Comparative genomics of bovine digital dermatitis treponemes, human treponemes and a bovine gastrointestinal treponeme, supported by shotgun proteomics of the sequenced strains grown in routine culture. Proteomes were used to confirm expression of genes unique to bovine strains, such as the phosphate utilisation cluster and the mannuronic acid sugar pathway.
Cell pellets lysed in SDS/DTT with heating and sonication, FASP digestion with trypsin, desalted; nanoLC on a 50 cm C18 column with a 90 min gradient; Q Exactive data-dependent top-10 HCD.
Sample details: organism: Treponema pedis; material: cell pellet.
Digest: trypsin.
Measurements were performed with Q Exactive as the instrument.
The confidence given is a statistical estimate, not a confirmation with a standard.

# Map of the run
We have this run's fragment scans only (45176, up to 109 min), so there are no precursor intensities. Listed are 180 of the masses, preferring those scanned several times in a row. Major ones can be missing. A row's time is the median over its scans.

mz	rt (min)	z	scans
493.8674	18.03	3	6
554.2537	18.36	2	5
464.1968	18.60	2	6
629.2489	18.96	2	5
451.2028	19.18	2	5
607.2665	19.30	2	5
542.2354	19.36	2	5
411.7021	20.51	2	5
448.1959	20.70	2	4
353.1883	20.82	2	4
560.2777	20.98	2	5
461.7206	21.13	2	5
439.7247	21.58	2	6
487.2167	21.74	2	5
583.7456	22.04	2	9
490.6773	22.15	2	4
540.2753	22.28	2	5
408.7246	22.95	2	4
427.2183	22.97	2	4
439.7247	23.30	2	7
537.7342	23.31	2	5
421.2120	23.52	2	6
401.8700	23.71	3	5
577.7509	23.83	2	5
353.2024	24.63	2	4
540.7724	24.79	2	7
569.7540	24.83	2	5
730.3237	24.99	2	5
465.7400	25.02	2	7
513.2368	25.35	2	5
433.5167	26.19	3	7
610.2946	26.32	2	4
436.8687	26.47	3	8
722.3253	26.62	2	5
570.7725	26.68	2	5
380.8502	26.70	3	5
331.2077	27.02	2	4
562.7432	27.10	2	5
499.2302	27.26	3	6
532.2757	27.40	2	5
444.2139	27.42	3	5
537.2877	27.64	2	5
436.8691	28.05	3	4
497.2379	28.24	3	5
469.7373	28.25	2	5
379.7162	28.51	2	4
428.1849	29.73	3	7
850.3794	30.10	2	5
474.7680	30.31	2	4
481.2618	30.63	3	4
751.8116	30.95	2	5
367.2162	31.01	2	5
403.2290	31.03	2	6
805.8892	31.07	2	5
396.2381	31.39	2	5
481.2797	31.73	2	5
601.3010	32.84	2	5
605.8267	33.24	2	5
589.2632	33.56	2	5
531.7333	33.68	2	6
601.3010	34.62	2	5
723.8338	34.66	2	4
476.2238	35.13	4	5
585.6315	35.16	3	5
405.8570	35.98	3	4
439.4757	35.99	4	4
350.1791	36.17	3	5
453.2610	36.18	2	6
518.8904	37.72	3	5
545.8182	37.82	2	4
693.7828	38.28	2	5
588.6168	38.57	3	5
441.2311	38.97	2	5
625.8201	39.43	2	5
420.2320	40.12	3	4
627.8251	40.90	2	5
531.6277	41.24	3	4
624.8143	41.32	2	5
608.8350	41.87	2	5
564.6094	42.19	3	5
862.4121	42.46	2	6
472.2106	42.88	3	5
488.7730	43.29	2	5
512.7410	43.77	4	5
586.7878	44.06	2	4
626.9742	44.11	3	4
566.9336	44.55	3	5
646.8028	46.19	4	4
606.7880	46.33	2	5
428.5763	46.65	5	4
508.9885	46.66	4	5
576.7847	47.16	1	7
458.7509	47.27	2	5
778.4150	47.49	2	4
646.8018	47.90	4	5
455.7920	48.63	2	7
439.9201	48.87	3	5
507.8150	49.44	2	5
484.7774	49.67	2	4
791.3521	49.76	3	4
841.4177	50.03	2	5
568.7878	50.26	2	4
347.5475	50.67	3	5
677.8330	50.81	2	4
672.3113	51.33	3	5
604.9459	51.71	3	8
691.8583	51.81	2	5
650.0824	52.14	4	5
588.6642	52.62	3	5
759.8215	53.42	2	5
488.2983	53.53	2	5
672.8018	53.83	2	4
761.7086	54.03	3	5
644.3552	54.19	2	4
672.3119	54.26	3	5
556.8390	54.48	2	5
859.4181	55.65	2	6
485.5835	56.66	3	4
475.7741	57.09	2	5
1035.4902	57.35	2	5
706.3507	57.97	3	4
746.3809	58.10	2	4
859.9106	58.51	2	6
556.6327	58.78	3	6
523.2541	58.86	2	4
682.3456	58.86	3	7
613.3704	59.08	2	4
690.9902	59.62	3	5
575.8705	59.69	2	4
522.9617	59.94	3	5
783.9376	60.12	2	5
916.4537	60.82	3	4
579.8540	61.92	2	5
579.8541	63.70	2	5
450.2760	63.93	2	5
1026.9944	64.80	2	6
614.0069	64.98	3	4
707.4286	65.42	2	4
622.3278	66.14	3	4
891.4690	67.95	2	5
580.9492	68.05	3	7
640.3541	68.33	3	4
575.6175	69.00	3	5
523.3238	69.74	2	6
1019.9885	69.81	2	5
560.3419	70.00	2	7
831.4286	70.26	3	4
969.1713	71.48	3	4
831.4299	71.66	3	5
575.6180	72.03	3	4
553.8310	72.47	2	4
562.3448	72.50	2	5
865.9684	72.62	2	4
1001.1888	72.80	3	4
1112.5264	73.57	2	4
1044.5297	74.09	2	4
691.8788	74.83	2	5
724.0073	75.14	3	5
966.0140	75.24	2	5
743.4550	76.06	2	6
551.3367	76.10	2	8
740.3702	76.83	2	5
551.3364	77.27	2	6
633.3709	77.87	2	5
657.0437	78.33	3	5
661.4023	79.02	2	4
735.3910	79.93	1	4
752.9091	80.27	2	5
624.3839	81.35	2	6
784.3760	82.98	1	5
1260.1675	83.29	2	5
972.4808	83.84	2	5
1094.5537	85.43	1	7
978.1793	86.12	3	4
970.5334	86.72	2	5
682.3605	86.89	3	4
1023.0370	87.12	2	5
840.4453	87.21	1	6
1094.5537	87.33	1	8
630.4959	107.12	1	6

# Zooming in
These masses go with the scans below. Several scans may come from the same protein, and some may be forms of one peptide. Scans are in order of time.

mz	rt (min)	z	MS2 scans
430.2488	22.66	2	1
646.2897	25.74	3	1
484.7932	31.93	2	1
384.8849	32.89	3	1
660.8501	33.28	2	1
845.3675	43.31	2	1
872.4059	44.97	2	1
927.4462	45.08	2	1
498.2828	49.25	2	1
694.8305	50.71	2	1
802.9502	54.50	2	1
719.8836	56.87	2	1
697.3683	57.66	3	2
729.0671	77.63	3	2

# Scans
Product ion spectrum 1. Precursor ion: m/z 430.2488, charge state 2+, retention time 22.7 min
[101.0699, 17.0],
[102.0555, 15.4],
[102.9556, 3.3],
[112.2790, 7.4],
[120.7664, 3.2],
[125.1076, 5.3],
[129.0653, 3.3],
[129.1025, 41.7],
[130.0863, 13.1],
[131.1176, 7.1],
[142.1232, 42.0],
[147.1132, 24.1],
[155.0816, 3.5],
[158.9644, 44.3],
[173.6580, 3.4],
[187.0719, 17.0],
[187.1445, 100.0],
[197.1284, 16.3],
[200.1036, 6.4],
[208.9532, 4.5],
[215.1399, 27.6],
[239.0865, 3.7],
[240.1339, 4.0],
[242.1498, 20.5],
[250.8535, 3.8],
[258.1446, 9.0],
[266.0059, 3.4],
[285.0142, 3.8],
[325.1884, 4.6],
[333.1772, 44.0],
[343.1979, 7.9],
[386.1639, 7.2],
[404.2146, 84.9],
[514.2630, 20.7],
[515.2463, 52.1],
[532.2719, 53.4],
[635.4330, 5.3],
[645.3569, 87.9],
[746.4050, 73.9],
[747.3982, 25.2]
Identified fragments: 147.1132 = y1 +K; 333.1772 = y3 +GE; 404.2146 = y4 +A; 532.2719 = y5 +Q; 645.3569 = y6 +I; 746.4050 = y7 +T; 215.1399 = b2 +IT; 129.1025 = y1-H2O; 130.0863 = y1-NH3; 258.1446 = y2-H2O; 514.2630 = y5-H2O; 515.2463 = y5-NH3; 197.1284 = b2-H2O; 187.1445 = a2; 129.0653 = int. AG; 187.0719 = int. GE; 200.1036 = int. QA; 242.1498 = int. IQ; 325.1884 = int. TIQ-H2O; 343.1979 = int. TIQ; 101.0699 = imm(Q); 102.0555 = imm(E)
Candidate peptides:
* ITIQAGEK [high]

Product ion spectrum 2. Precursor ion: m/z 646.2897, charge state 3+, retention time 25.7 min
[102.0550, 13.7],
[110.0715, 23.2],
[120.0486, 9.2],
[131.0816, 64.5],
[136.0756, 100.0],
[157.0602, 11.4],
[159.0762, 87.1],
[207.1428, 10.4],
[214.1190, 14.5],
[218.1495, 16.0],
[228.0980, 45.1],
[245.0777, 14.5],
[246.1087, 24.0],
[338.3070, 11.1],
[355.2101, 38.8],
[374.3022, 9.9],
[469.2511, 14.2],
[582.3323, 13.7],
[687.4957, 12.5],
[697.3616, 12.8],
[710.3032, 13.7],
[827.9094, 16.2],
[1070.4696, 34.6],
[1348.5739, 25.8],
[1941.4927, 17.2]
Identified fragments: 218.1495 = y2 +AK; 355.2101 = y3 +H; 469.2511 = y4 +N; 582.3323 = y5 +I; 697.3616 = y6 +D; 1070.4696 = y9 +DEE; 159.0762 = b2 +TG; 246.1087 = b3 +S; 228.0980 = b3-H2O; 131.0816 = a2; 214.1190 = int. VN; 245.0777 = int. DE; 102.0550 = imm(E); 110.0715 = imm(H); 136.0756 = imm(Y)
Candidate peptides:
* TGSSSAVNYDEEDINHAK [fairly high]

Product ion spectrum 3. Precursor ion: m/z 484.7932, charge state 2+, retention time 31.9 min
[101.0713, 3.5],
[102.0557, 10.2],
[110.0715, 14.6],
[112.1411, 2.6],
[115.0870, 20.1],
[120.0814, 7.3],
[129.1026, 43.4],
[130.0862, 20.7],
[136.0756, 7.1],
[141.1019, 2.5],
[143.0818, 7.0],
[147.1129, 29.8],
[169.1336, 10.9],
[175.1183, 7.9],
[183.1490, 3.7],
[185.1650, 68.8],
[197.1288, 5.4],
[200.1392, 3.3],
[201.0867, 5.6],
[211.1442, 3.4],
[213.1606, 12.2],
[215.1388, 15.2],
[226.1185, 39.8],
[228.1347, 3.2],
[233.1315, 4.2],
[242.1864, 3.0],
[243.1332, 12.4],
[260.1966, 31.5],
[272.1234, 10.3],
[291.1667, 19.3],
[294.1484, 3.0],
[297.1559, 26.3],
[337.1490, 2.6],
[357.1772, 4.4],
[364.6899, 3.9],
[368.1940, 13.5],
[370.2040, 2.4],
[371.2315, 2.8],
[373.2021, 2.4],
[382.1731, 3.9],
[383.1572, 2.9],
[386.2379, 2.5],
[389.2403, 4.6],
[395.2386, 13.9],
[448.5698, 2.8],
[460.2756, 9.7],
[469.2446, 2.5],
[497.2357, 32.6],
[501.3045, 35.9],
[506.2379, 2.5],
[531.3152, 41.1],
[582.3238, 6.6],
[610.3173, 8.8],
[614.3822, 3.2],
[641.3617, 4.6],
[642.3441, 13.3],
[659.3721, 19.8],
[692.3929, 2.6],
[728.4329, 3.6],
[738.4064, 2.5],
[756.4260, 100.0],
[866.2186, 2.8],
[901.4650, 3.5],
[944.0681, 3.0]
Identified fragments: 147.1129 = y1 +K; 260.1966 = y2 +L; 389.2403 = y3 +E; 460.2756 = y4 +A; 531.3152 = y5 +A; 659.3721 = y6 +Q; 756.4260 = y7 +P; 213.1606 = b2 +VL; 129.1026 = y1-H2O; 130.0862 = y1-NH3; 242.1864 = y2-H2O; 371.2315 = y3-H2O; 641.3617 = y6-H2O; 642.3441 = y6-NH3; 370.2040 = y7-NH3(2+); 185.1650 = a2; 115.0870 = int. AA-CO; 143.0818 = int. AA; 183.1490 = int. LP-CO; 201.0867 = int. AE; 211.1442 = int. LP; 215.1388 = int. EL-CO; 226.1185 = int. PQ; 243.1332 = int. EL; 272.1234 = int. AAE; 297.1559 = int. PQA; 368.1940 = int. PQAA; 497.2357 = int. PQAAE; 610.3173 = int. PQAAEL; 101.0713 = imm(Q); 102.0557 = imm(E)
Candidate peptides:
* VLPQAAELK [high]

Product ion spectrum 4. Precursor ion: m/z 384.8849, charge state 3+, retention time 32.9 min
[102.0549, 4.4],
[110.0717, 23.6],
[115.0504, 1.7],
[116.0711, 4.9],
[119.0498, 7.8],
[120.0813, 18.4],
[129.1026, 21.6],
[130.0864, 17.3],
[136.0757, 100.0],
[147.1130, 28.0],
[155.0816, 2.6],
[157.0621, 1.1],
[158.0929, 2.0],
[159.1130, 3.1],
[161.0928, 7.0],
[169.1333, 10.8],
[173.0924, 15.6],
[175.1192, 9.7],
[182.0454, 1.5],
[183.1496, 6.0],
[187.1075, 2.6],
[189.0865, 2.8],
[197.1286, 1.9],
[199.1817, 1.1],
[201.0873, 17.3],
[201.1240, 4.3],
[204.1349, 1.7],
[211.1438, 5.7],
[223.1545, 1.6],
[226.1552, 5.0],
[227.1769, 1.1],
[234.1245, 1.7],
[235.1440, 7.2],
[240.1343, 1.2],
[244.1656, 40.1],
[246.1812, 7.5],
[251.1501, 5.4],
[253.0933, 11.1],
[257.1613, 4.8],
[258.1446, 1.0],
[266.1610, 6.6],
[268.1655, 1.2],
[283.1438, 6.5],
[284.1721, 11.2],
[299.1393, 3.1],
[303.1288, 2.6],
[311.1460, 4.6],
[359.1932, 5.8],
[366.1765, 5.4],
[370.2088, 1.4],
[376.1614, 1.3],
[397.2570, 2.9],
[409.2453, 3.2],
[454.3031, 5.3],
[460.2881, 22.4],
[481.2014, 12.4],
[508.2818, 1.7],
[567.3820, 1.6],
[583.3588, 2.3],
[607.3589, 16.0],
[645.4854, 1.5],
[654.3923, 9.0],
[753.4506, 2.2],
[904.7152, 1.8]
Identified fragments: 147.1130 = y1 +K; 284.1721 = y2 +H; 397.2570 = y3 +L; 583.3588 = y5 +SV; 654.3923 = y6 +A; 753.4506 = y7 +V; 189.0865 = b2 +TS; 303.1288 = b3 +N; 129.1026 = y1-H2O; 130.0864 = y1-NH3; 266.1610 = y2-H2O; 161.0928 = a2; 240.1343 = int. VAS-H2O; 258.1446 = int. VAS; 268.1655 = int. PVA; 110.0717 = imm(H)
Candidate peptides:
* TSNPVASVLHK [high]

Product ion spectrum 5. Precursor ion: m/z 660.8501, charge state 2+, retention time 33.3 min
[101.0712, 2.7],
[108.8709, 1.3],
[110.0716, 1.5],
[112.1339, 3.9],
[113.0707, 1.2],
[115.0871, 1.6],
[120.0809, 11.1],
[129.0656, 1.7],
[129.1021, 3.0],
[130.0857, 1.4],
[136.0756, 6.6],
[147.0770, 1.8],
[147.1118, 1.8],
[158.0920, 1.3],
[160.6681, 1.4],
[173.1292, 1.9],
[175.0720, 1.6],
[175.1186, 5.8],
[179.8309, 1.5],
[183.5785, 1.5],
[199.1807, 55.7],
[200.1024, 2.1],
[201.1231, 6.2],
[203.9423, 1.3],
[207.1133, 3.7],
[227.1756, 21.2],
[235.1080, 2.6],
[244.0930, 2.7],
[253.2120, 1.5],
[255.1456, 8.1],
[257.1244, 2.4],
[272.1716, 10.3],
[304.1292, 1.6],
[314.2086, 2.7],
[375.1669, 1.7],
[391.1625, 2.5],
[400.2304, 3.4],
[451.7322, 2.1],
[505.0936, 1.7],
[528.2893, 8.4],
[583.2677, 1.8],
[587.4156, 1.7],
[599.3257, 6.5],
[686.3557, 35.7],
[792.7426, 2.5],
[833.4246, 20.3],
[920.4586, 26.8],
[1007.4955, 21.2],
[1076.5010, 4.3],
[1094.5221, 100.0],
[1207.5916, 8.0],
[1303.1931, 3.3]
Identified fragments: 175.1186 = y1 +R; 272.1716 = y2 +P; 400.2304 = y3 +Q; 528.2893 = y4 +Q; 599.3257 = y5 +A; 686.3557 = y6 +S; 833.4246 = y7 +F; 920.4586 = y8 +S; 1007.4955 = y9 +S; 1094.5221 = y10 +S; 227.1756 = b2 +IL; 314.2086 = b3 +S; 158.0920 = y1-NH3; 255.1456 = y2-NH3; 451.7322 = y8-H2O(2+); 199.1807 = a2; 147.0770 = int. SS-CO; 173.1292 = int. LS-CO; 175.0720 = int. SS; 200.1024 = int. AQ; 201.1231 = int. LS; 207.1133 = int. SF-CO; 235.1080 = int. SF; 257.1244 = int. QQ; 101.0712 = imm(Q); 120.0809 = imm(F)
Candidate peptides:
* ILSSSFSAQQPR [high]

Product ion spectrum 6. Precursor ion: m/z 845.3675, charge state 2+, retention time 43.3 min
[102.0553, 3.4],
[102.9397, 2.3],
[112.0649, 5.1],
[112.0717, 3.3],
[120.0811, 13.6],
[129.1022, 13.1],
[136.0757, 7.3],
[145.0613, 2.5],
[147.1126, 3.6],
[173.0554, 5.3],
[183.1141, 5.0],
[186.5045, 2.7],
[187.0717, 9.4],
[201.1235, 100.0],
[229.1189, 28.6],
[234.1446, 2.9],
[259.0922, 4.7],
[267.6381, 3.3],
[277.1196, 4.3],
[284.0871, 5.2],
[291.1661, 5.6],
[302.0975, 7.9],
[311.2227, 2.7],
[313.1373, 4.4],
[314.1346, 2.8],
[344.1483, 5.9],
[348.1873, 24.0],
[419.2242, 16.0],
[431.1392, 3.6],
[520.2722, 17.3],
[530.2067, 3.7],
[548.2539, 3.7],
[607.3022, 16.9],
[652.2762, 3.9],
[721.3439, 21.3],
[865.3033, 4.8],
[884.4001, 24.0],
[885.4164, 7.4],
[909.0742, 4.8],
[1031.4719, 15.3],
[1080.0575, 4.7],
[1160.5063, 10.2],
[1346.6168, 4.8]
Identified fragments: 147.1126 = y1 +K; 234.1446 = y2 +S; 291.1661 = y3 +G; 348.1873 = y4 +G; 419.2242 = y5 +A; 520.2722 = y6 +T; 607.3022 = y7 +S; 721.3439 = y8 +N; 884.4001 = y9 +Y; 1031.4719 = y10 +F; 1160.5063 = y11 +E; 229.1189 = b2 +DL; 344.1483 = b3 +D; 530.2067 = b5 +GE; 129.1022 = y1-H2O; 201.1235 = a2; 145.0613 = int. GS; 173.0554 = int. DG; 187.0717 = int. GE; 259.0922 = int. EE; 277.1196 = int. EF; 284.0871 = int. DGE-H2O; 302.0975 = int. DGE; 431.1392 = int. DGEE; 102.0553 = imm(E); 120.0811 = imm(F); 136.0757 = imm(Y)
Candidate peptides:
* DLDGEEFYNSTAGGSK [high]

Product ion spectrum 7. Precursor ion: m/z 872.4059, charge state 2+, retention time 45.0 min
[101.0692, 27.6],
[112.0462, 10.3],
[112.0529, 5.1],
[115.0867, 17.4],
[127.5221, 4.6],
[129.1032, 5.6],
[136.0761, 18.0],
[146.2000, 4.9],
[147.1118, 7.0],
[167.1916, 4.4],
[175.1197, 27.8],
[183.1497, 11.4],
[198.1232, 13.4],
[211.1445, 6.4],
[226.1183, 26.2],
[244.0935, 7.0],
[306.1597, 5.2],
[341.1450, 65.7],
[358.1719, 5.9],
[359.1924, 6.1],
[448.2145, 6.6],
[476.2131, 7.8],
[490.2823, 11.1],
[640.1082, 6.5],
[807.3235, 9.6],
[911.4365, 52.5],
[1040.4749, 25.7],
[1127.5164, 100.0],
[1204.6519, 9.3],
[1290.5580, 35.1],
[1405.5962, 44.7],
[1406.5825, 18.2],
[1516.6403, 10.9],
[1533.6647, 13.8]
Identified fragments: 175.1197 = y1 +R; 306.1597 = y2 +M; 490.2823 = y4 +AI; 911.4365 = y8; 1040.4749 = y9 +E; 1127.5164 = y10 +S; 1290.5580 = y11 +Y; 1405.5962 = y12 +D; 1533.6647 = y13 +Q; 211.1445 = b2 +LP; 1516.6403 = y13-NH3; 183.1497 = a2; 198.1232 = int. PQ-CO; 226.1183 = int. PQ; 244.0935 = int. QD; 341.1450 = int. PQD; 136.0761 = imm(Y)
Candidate peptides:
* LPQDYSEGSYNAIMR [high]

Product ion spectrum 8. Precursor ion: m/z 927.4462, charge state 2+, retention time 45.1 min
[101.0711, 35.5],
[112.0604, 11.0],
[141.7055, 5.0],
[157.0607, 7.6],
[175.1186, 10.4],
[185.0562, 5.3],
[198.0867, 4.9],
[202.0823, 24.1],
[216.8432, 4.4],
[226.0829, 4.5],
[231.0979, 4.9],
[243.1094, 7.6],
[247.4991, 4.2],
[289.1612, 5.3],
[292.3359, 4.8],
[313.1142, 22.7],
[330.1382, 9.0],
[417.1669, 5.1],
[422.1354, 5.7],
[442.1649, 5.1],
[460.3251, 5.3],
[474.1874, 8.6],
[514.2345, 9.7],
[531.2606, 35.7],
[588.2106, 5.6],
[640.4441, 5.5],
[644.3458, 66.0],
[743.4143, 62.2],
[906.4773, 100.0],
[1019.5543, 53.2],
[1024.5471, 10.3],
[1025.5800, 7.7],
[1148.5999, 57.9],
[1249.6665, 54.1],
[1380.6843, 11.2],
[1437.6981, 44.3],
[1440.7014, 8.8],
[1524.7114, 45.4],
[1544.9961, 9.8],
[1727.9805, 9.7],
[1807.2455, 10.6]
Identified fragments: 175.1186 = y1 +R; 289.1612 = y2 +N; 531.2606 = y4 +NQ; 644.3458 = y5 +L; 743.4143 = y6 +V; 906.4773 = y7 +Y; 1019.5543 = y8 +I; 1148.5999 = y9 +E; 1249.6665 = y10 +T; 1380.6843 = y11 +M; 1437.6981 = y12 +G; 1524.7114 = y13 +S; 202.0823 = b2 +SN; 330.1382 = b3 +Q; 417.1669 = b4 +S; 474.1874 = b5 +G; 514.2345 = y4-NH3; 185.0562 = b2-NH3; 313.1142 = b3-NH3; 588.2106 = b6-NH3; 231.0979 = int. TE; 243.1094 = int. NQ; 101.0711 = imm(Q)
Candidate peptides:
* SNQSGMTEIYVLNQNR [high]

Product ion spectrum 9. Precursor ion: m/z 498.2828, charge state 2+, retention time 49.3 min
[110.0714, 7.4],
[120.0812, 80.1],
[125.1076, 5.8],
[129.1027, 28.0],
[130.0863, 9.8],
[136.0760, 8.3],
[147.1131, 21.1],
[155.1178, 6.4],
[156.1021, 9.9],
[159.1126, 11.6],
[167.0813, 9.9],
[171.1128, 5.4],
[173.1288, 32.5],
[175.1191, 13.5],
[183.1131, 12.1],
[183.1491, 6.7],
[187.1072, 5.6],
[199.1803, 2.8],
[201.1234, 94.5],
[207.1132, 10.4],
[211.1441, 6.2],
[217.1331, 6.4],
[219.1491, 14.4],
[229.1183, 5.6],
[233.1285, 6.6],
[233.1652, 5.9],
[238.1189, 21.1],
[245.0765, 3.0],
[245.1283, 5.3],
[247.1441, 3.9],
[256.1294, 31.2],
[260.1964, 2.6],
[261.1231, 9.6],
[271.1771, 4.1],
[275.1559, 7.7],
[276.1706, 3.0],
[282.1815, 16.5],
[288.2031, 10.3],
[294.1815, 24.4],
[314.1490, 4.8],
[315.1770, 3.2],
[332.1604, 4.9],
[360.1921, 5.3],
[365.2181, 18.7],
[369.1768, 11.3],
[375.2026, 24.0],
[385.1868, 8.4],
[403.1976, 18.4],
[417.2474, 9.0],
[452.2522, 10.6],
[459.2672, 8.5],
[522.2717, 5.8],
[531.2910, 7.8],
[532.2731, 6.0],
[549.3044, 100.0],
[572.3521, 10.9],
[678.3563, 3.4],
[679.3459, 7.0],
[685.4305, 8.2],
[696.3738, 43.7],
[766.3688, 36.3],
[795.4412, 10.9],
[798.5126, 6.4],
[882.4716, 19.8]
Identified fragments: 147.1131 = y1 +K; 294.1815 = y2 +F; 365.2181 = y3 +A; 452.2522 = y4 +S; 549.3044 = y5 +P; 275.1559 = y5(2+); 696.3738 = y6 +F; 795.4412 = y7 +V; 882.4716 = y8 +S; 201.1234 = b2 +LS; 129.1027 = y1-H2O; 130.0863 = y1-NH3; 276.1706 = y2-H2O; 531.2910 = y5-H2O; 532.2731 = y5-NH3; 678.3563 = y6-H2O; 679.3459 = y6-NH3; 183.1131 = b2-H2O; 282.1815 = b3-H2O; 173.1288 = a2; 159.1126 = int. SV-CO; 187.1072 = int. SV; 217.1331 = int. FP-CO; 219.1491 = int. VF-CO; 238.1189 = int. PSA-H2O; 245.1283 = int. FP; 247.1441 = int. VF; 256.1294 = int. PSA; 314.1490 = int. FPS-H2O; 332.1604 = int. FPS; 403.1976 = int. FPSA; 120.0812 = imm(F)
Candidate peptides:
* LSVFPSAFK [high]

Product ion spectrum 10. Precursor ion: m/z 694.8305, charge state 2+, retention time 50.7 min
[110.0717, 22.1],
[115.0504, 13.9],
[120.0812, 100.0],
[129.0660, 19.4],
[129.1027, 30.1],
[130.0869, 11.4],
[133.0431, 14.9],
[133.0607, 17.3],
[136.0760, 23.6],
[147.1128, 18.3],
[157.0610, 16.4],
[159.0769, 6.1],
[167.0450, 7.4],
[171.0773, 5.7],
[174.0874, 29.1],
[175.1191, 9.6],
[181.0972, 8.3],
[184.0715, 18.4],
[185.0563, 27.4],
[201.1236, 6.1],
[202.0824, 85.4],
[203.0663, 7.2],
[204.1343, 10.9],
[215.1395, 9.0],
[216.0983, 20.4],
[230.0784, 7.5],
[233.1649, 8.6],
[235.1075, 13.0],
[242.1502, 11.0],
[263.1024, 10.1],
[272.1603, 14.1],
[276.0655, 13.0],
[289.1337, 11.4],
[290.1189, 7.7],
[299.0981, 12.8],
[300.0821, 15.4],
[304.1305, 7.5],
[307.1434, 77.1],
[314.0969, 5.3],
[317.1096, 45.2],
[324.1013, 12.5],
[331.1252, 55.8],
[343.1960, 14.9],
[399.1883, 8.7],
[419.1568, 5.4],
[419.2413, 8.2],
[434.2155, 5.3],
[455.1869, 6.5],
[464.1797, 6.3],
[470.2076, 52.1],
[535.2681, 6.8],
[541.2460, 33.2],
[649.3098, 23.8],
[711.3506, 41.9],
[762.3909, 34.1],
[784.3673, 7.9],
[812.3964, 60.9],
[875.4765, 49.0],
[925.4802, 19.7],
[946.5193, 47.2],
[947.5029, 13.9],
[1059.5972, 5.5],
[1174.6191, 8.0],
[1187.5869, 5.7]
Identified fragments: 147.1128 = y1 +K; 307.1434 = y2 +C(+57.02); 470.2076 = y3 +Y; 541.2460 = y4 +A; 711.3506 = y6 +GL; 812.3964 = y7 +T; 925.4802 = y8 +L; 1187.5869 = y10 +DF; 202.0824 = b2 +NS; 317.1096 = b3 +D; 464.1797 = b4 +F; 129.1027 = y1-H2O; 130.0869 = y1-NH3; 289.1337 = y2-H2O; 290.1189 = y2-NH3; 184.0715 = b2-H2O; 185.0563 = b2-NH3; 299.0981 = b3-H2O; 300.0821 = b3-NH3; 174.0874 = a2; 159.0769 = int. TG; 203.0663 = int. SD; 215.1395 = int. LT; 235.1075 = int. AY; 242.1502 = int. GLA; 263.1024 = int. DF; 272.1603 = int. LTG; 324.1013 = int. YC(+57.02); 343.1960 = int. TGLA; 120.0812 = imm(F); 133.0431 = imm(C(cam)); 136.0760 = imm(Y)
Candidate peptides:
* NSDFLTGLAYC(+57.02)K [high]

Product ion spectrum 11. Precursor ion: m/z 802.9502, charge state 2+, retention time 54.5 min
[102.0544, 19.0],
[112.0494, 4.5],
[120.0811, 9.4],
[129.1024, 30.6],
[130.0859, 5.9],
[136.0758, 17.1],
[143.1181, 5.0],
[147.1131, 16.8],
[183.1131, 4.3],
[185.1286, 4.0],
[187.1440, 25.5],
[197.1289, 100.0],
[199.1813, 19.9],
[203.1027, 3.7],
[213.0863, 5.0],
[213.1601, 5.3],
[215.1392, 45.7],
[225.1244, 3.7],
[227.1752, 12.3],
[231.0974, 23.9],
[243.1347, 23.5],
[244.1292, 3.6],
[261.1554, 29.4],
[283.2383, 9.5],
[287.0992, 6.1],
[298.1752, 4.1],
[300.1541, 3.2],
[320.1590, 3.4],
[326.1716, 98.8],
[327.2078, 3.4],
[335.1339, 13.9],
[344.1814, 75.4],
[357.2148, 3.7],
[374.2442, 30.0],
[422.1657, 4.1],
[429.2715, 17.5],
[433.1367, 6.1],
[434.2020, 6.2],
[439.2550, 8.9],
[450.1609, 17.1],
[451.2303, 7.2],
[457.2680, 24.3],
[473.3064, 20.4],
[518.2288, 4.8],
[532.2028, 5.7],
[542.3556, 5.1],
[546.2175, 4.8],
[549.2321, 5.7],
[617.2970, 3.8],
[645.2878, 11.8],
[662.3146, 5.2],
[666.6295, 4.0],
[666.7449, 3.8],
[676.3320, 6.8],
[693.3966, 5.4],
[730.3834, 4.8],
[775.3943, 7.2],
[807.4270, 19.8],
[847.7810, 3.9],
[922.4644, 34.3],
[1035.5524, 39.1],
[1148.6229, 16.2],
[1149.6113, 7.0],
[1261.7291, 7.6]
Identified fragments: 147.1131 = y1 +K; 261.1554 = y2 +N; 374.2442 = y3 +L; 473.3064 = y4 +V; 693.3966 = y6 +GY; 807.4270 = y7 +N; 922.4644 = y8 +D; 1035.5524 = y9 +L; 1148.6229 = y10 +I; 1261.7291 = y11 +I; 215.1392 = b2 +LT; 344.1814 = b3 +E; 457.2680 = b4 +I; 129.1024 = y1-H2O; 130.0859 = y1-NH3; 244.1292 = y2-NH3; 357.2148 = y3-NH3; 197.1289 = b2-H2O; 326.1716 = b3-H2O; 439.2550 = b4-H2O; 187.1440 = a2; 429.2715 = a4; 199.1813 = int. II-CO; 203.1027 = int. TE-CO; 213.0863 = int. TE-H2O; 213.1601 = int. VL; 225.1244 = int. EI-H2O; 227.1752 = int. II; 231.0974 = int. TE; 243.1347 = int. EI; 287.0992 = int. DNG; 320.1590 = int. GYV; 335.1339 = int. NGY; 434.2020 = int. NGYV; 450.1609 = int. DNGY; 102.0544 = imm(E); 136.0758 = imm(Y)
Candidate peptides:
* LTEIILDNGYVLNK [high]

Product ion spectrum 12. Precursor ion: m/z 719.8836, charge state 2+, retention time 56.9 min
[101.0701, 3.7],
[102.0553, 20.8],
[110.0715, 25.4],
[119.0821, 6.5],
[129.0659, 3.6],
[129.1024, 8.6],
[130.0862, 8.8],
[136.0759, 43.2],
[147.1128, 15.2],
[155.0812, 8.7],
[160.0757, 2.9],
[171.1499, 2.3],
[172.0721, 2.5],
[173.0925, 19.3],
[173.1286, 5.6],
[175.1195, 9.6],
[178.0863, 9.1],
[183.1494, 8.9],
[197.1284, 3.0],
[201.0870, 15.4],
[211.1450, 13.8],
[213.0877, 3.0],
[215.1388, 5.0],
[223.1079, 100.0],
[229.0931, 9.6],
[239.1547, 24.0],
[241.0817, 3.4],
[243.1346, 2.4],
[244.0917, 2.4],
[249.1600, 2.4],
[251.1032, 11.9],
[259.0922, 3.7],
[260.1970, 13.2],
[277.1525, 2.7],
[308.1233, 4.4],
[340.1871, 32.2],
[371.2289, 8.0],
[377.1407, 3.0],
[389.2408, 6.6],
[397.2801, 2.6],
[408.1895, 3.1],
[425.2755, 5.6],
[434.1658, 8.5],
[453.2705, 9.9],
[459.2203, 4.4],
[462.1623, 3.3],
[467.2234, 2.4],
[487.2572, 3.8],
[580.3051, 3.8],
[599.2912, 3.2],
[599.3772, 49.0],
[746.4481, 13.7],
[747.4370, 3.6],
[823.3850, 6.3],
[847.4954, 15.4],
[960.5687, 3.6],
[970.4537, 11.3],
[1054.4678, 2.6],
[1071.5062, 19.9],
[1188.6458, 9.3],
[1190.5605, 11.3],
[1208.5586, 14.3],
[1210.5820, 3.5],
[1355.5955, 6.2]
Identified fragments: 147.1128 = y1 +K; 260.1970 = y2 +I; 389.2408 = y3 +E; 599.3772 = y5 +PL; 746.4481 = y6 +F; 847.4954 = y7 +T; 960.5687 = y8 +L; 1188.6458 = y11 +GGN; 251.1032 = b2 +SY; 308.1233 = b3 +G; 129.1024 = y1-H2O; 130.0862 = y1-NH3; 371.2289 = y3-H2O; 462.1623 = b5-NH3; 223.1079 = a2; 172.0721 = int. GN; 183.1494 = int. PL-CO; 197.1284 = int. LT-H2O; 211.1450 = int. PL; 215.1388 = int. LT; 229.0931 = int. GGN; 243.1346 = int. LE; 340.1871 = int. PLE; 453.2705 = int. PLEI; 487.2572 = int. FPLE; 102.0553 = imm(E); 136.0759 = imm(Y)
Candidate peptides:
* SYGGNLTFPLEIK [high]

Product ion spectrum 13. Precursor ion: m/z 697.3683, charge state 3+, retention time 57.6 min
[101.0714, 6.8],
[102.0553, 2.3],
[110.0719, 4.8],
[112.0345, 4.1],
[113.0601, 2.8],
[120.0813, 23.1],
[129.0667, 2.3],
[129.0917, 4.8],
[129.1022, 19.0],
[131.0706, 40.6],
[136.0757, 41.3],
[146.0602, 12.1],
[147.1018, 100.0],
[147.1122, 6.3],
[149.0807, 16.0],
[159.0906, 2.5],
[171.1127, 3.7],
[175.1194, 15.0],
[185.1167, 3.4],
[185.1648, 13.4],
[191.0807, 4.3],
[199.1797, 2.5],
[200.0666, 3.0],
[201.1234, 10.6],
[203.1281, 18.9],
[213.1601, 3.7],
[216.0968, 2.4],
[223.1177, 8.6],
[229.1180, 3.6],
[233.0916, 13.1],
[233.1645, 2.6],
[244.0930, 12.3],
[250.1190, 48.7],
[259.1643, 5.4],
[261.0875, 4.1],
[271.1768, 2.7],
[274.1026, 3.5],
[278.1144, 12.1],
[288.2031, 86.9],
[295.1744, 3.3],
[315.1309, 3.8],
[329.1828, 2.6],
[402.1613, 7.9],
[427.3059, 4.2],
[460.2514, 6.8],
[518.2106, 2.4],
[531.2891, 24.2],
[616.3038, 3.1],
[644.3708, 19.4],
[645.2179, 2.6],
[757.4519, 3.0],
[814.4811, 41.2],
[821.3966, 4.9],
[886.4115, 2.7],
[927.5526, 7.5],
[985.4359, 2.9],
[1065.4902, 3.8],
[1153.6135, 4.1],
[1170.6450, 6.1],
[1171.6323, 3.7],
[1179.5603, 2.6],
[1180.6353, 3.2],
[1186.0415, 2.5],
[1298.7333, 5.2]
Identified fragments: 175.1194 = y1 +R; 288.2031 = y2 +I; 460.2514 = y4 +GD; 531.2891 = y5 +A; 644.3708 = y6 +L; 757.4519 = y7 +L; 814.4811 = y8 +G; 927.5526 = y9 +I; 1170.6450 = y11 +NE; 1298.7333 = y12 +K; 278.1144 = b2 +NY; 271.1768 = y2-NH3; 1153.6135 = y11-NH3; 261.0875 = b2-NH3; 250.1190 = a2; 129.0667 = int. AG; 171.1127 = int. IG; 201.1234 = int. DI-CO; 216.0968 = int. NE-CO; 229.1180 = int. DI; 244.0930 = int. NE; 274.1026 = int. SGE; 315.1309 = int. GEQ; 402.1613 = int. SGEQ; 101.0714 = imm(Q); 102.0553 = imm(E); 136.0757 = imm(Y)
Candidate peptides:
* NYSGEQIKNEIGLLAGDIR [high]

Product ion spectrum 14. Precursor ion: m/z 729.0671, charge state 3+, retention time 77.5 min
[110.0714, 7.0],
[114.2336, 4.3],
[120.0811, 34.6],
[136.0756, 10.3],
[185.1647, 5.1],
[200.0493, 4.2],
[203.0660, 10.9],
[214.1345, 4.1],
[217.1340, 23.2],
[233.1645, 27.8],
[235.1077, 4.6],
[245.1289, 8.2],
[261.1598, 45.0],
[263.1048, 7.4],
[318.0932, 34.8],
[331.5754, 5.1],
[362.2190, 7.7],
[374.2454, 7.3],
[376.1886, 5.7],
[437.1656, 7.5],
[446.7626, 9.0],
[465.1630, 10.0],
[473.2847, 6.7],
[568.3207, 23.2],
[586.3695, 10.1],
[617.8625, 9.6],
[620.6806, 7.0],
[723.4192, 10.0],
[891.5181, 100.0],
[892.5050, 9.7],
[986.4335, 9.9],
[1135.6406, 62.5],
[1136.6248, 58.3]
Identified fragments: 473.2847 = y4; 586.3695 = y5 +L; 723.4192 = y6 +H; 362.2190 = y6(2+); 891.5181 = y8 +PA; 1135.6406 = y10 +PF; 568.3207 = y10(2+); 617.8625 = y11(2+) +V; 203.0660 = b2 +SD; 318.0932 = b3 +D; 465.1630 = b4 +F; 437.1656 = a4; 217.1340 = int. PF-CO; 233.1645 = int. FL-CO; 235.1077 = int. DF-CO; 245.1289 = int. PF; 261.1598 = int. FL; 263.1048 = int. DF; 374.2454 = int. FLI; 376.1886 = int. DFL; 110.0714 = imm(H); 120.0811 = imm(F)
Candidate peptides:
* SDDFLIFLVPFPAHLAQVR [high]

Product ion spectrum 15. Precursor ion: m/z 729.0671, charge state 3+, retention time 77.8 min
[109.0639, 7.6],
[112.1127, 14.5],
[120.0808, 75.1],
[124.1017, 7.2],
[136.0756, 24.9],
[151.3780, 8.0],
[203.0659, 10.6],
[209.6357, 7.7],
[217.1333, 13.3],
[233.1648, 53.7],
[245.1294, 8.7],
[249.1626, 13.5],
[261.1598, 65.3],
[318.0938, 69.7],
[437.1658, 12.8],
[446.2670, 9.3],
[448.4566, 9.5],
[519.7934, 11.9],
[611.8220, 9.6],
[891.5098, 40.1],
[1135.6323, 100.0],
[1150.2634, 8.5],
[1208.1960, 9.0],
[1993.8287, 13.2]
Same precursor as scan 14 and at about the same time. The peaks in common include scan 14's b2, b3, y8 and y10.
Identified fragments: 891.5098 = y8; 446.2670 = y8(2+); 519.7934 = y9(2+) +F; 1135.6323 = y10 +P; 203.0659 = b2 +SD; 318.0938 = b3 +D; 217.1333 = int. PF-CO; 233.1648 = int. FL-CO; 245.1294 = int. PF; 261.1598 = int. FL; 120.0808 = imm(F)
Candidate peptides:
* SDDFLIFLVPFPAHLAQVR [fairly high]

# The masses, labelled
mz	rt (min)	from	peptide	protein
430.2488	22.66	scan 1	ITIQAGEK	76K protein (S5ZKQ0)
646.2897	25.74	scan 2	TGSSSAVNYDEEDINHAK	76K protein (S5ZKQ0)
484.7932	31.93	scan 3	VLPQAAELK	76K protein (S5ZKQ0)
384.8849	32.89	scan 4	TSNPVASVLHK	76K protein (S5ZKQ0)
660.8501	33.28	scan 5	ILSSSFSAQQPR	76K protein (S5ZKQ0)
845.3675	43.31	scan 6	DLDGEEFYNSTAGGSK	76K protein (S5ZKQ0)
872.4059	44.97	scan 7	LPQDYSEGSYNAIMR	76K protein (S5ZKQ0)
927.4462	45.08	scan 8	SNQSGMTEIYVLNQNR	76K protein (S5ZKQ0)
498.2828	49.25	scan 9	LSVFPSAFK	76K protein (S5ZKQ0)
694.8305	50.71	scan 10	NSDFLTGLAYC(+57.02)K	76K protein (S5ZKQ0)
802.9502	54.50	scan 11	LTEIILDNGYVLNK	76K protein (S5ZKQ0)
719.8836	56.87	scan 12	SYGGNLTFPLEIK	76K protein (S5ZKQ0)
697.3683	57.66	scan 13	NYSGEQIKNEIGLLAGDIR	76K protein (S5ZKQ0)
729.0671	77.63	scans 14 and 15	SDDFLIFLVPFPAHLAQVR	76K protein (S5ZKQ0)

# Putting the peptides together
- Scans 1, 2, 3, 4, 5, 6, 7, 8, 9, 10, 11, 12, 13, 14 and 15: 14 peptides of 76K protein (TPE_0631, S5ZKQ0, Treponema pedis). These scans cover residues 107-118, 150-168, 189-204, 374-386, 397-410, 418-425, 434-448, 457-474, 507-535, 578-589, 606-621 and 644-662 of its 728 residues.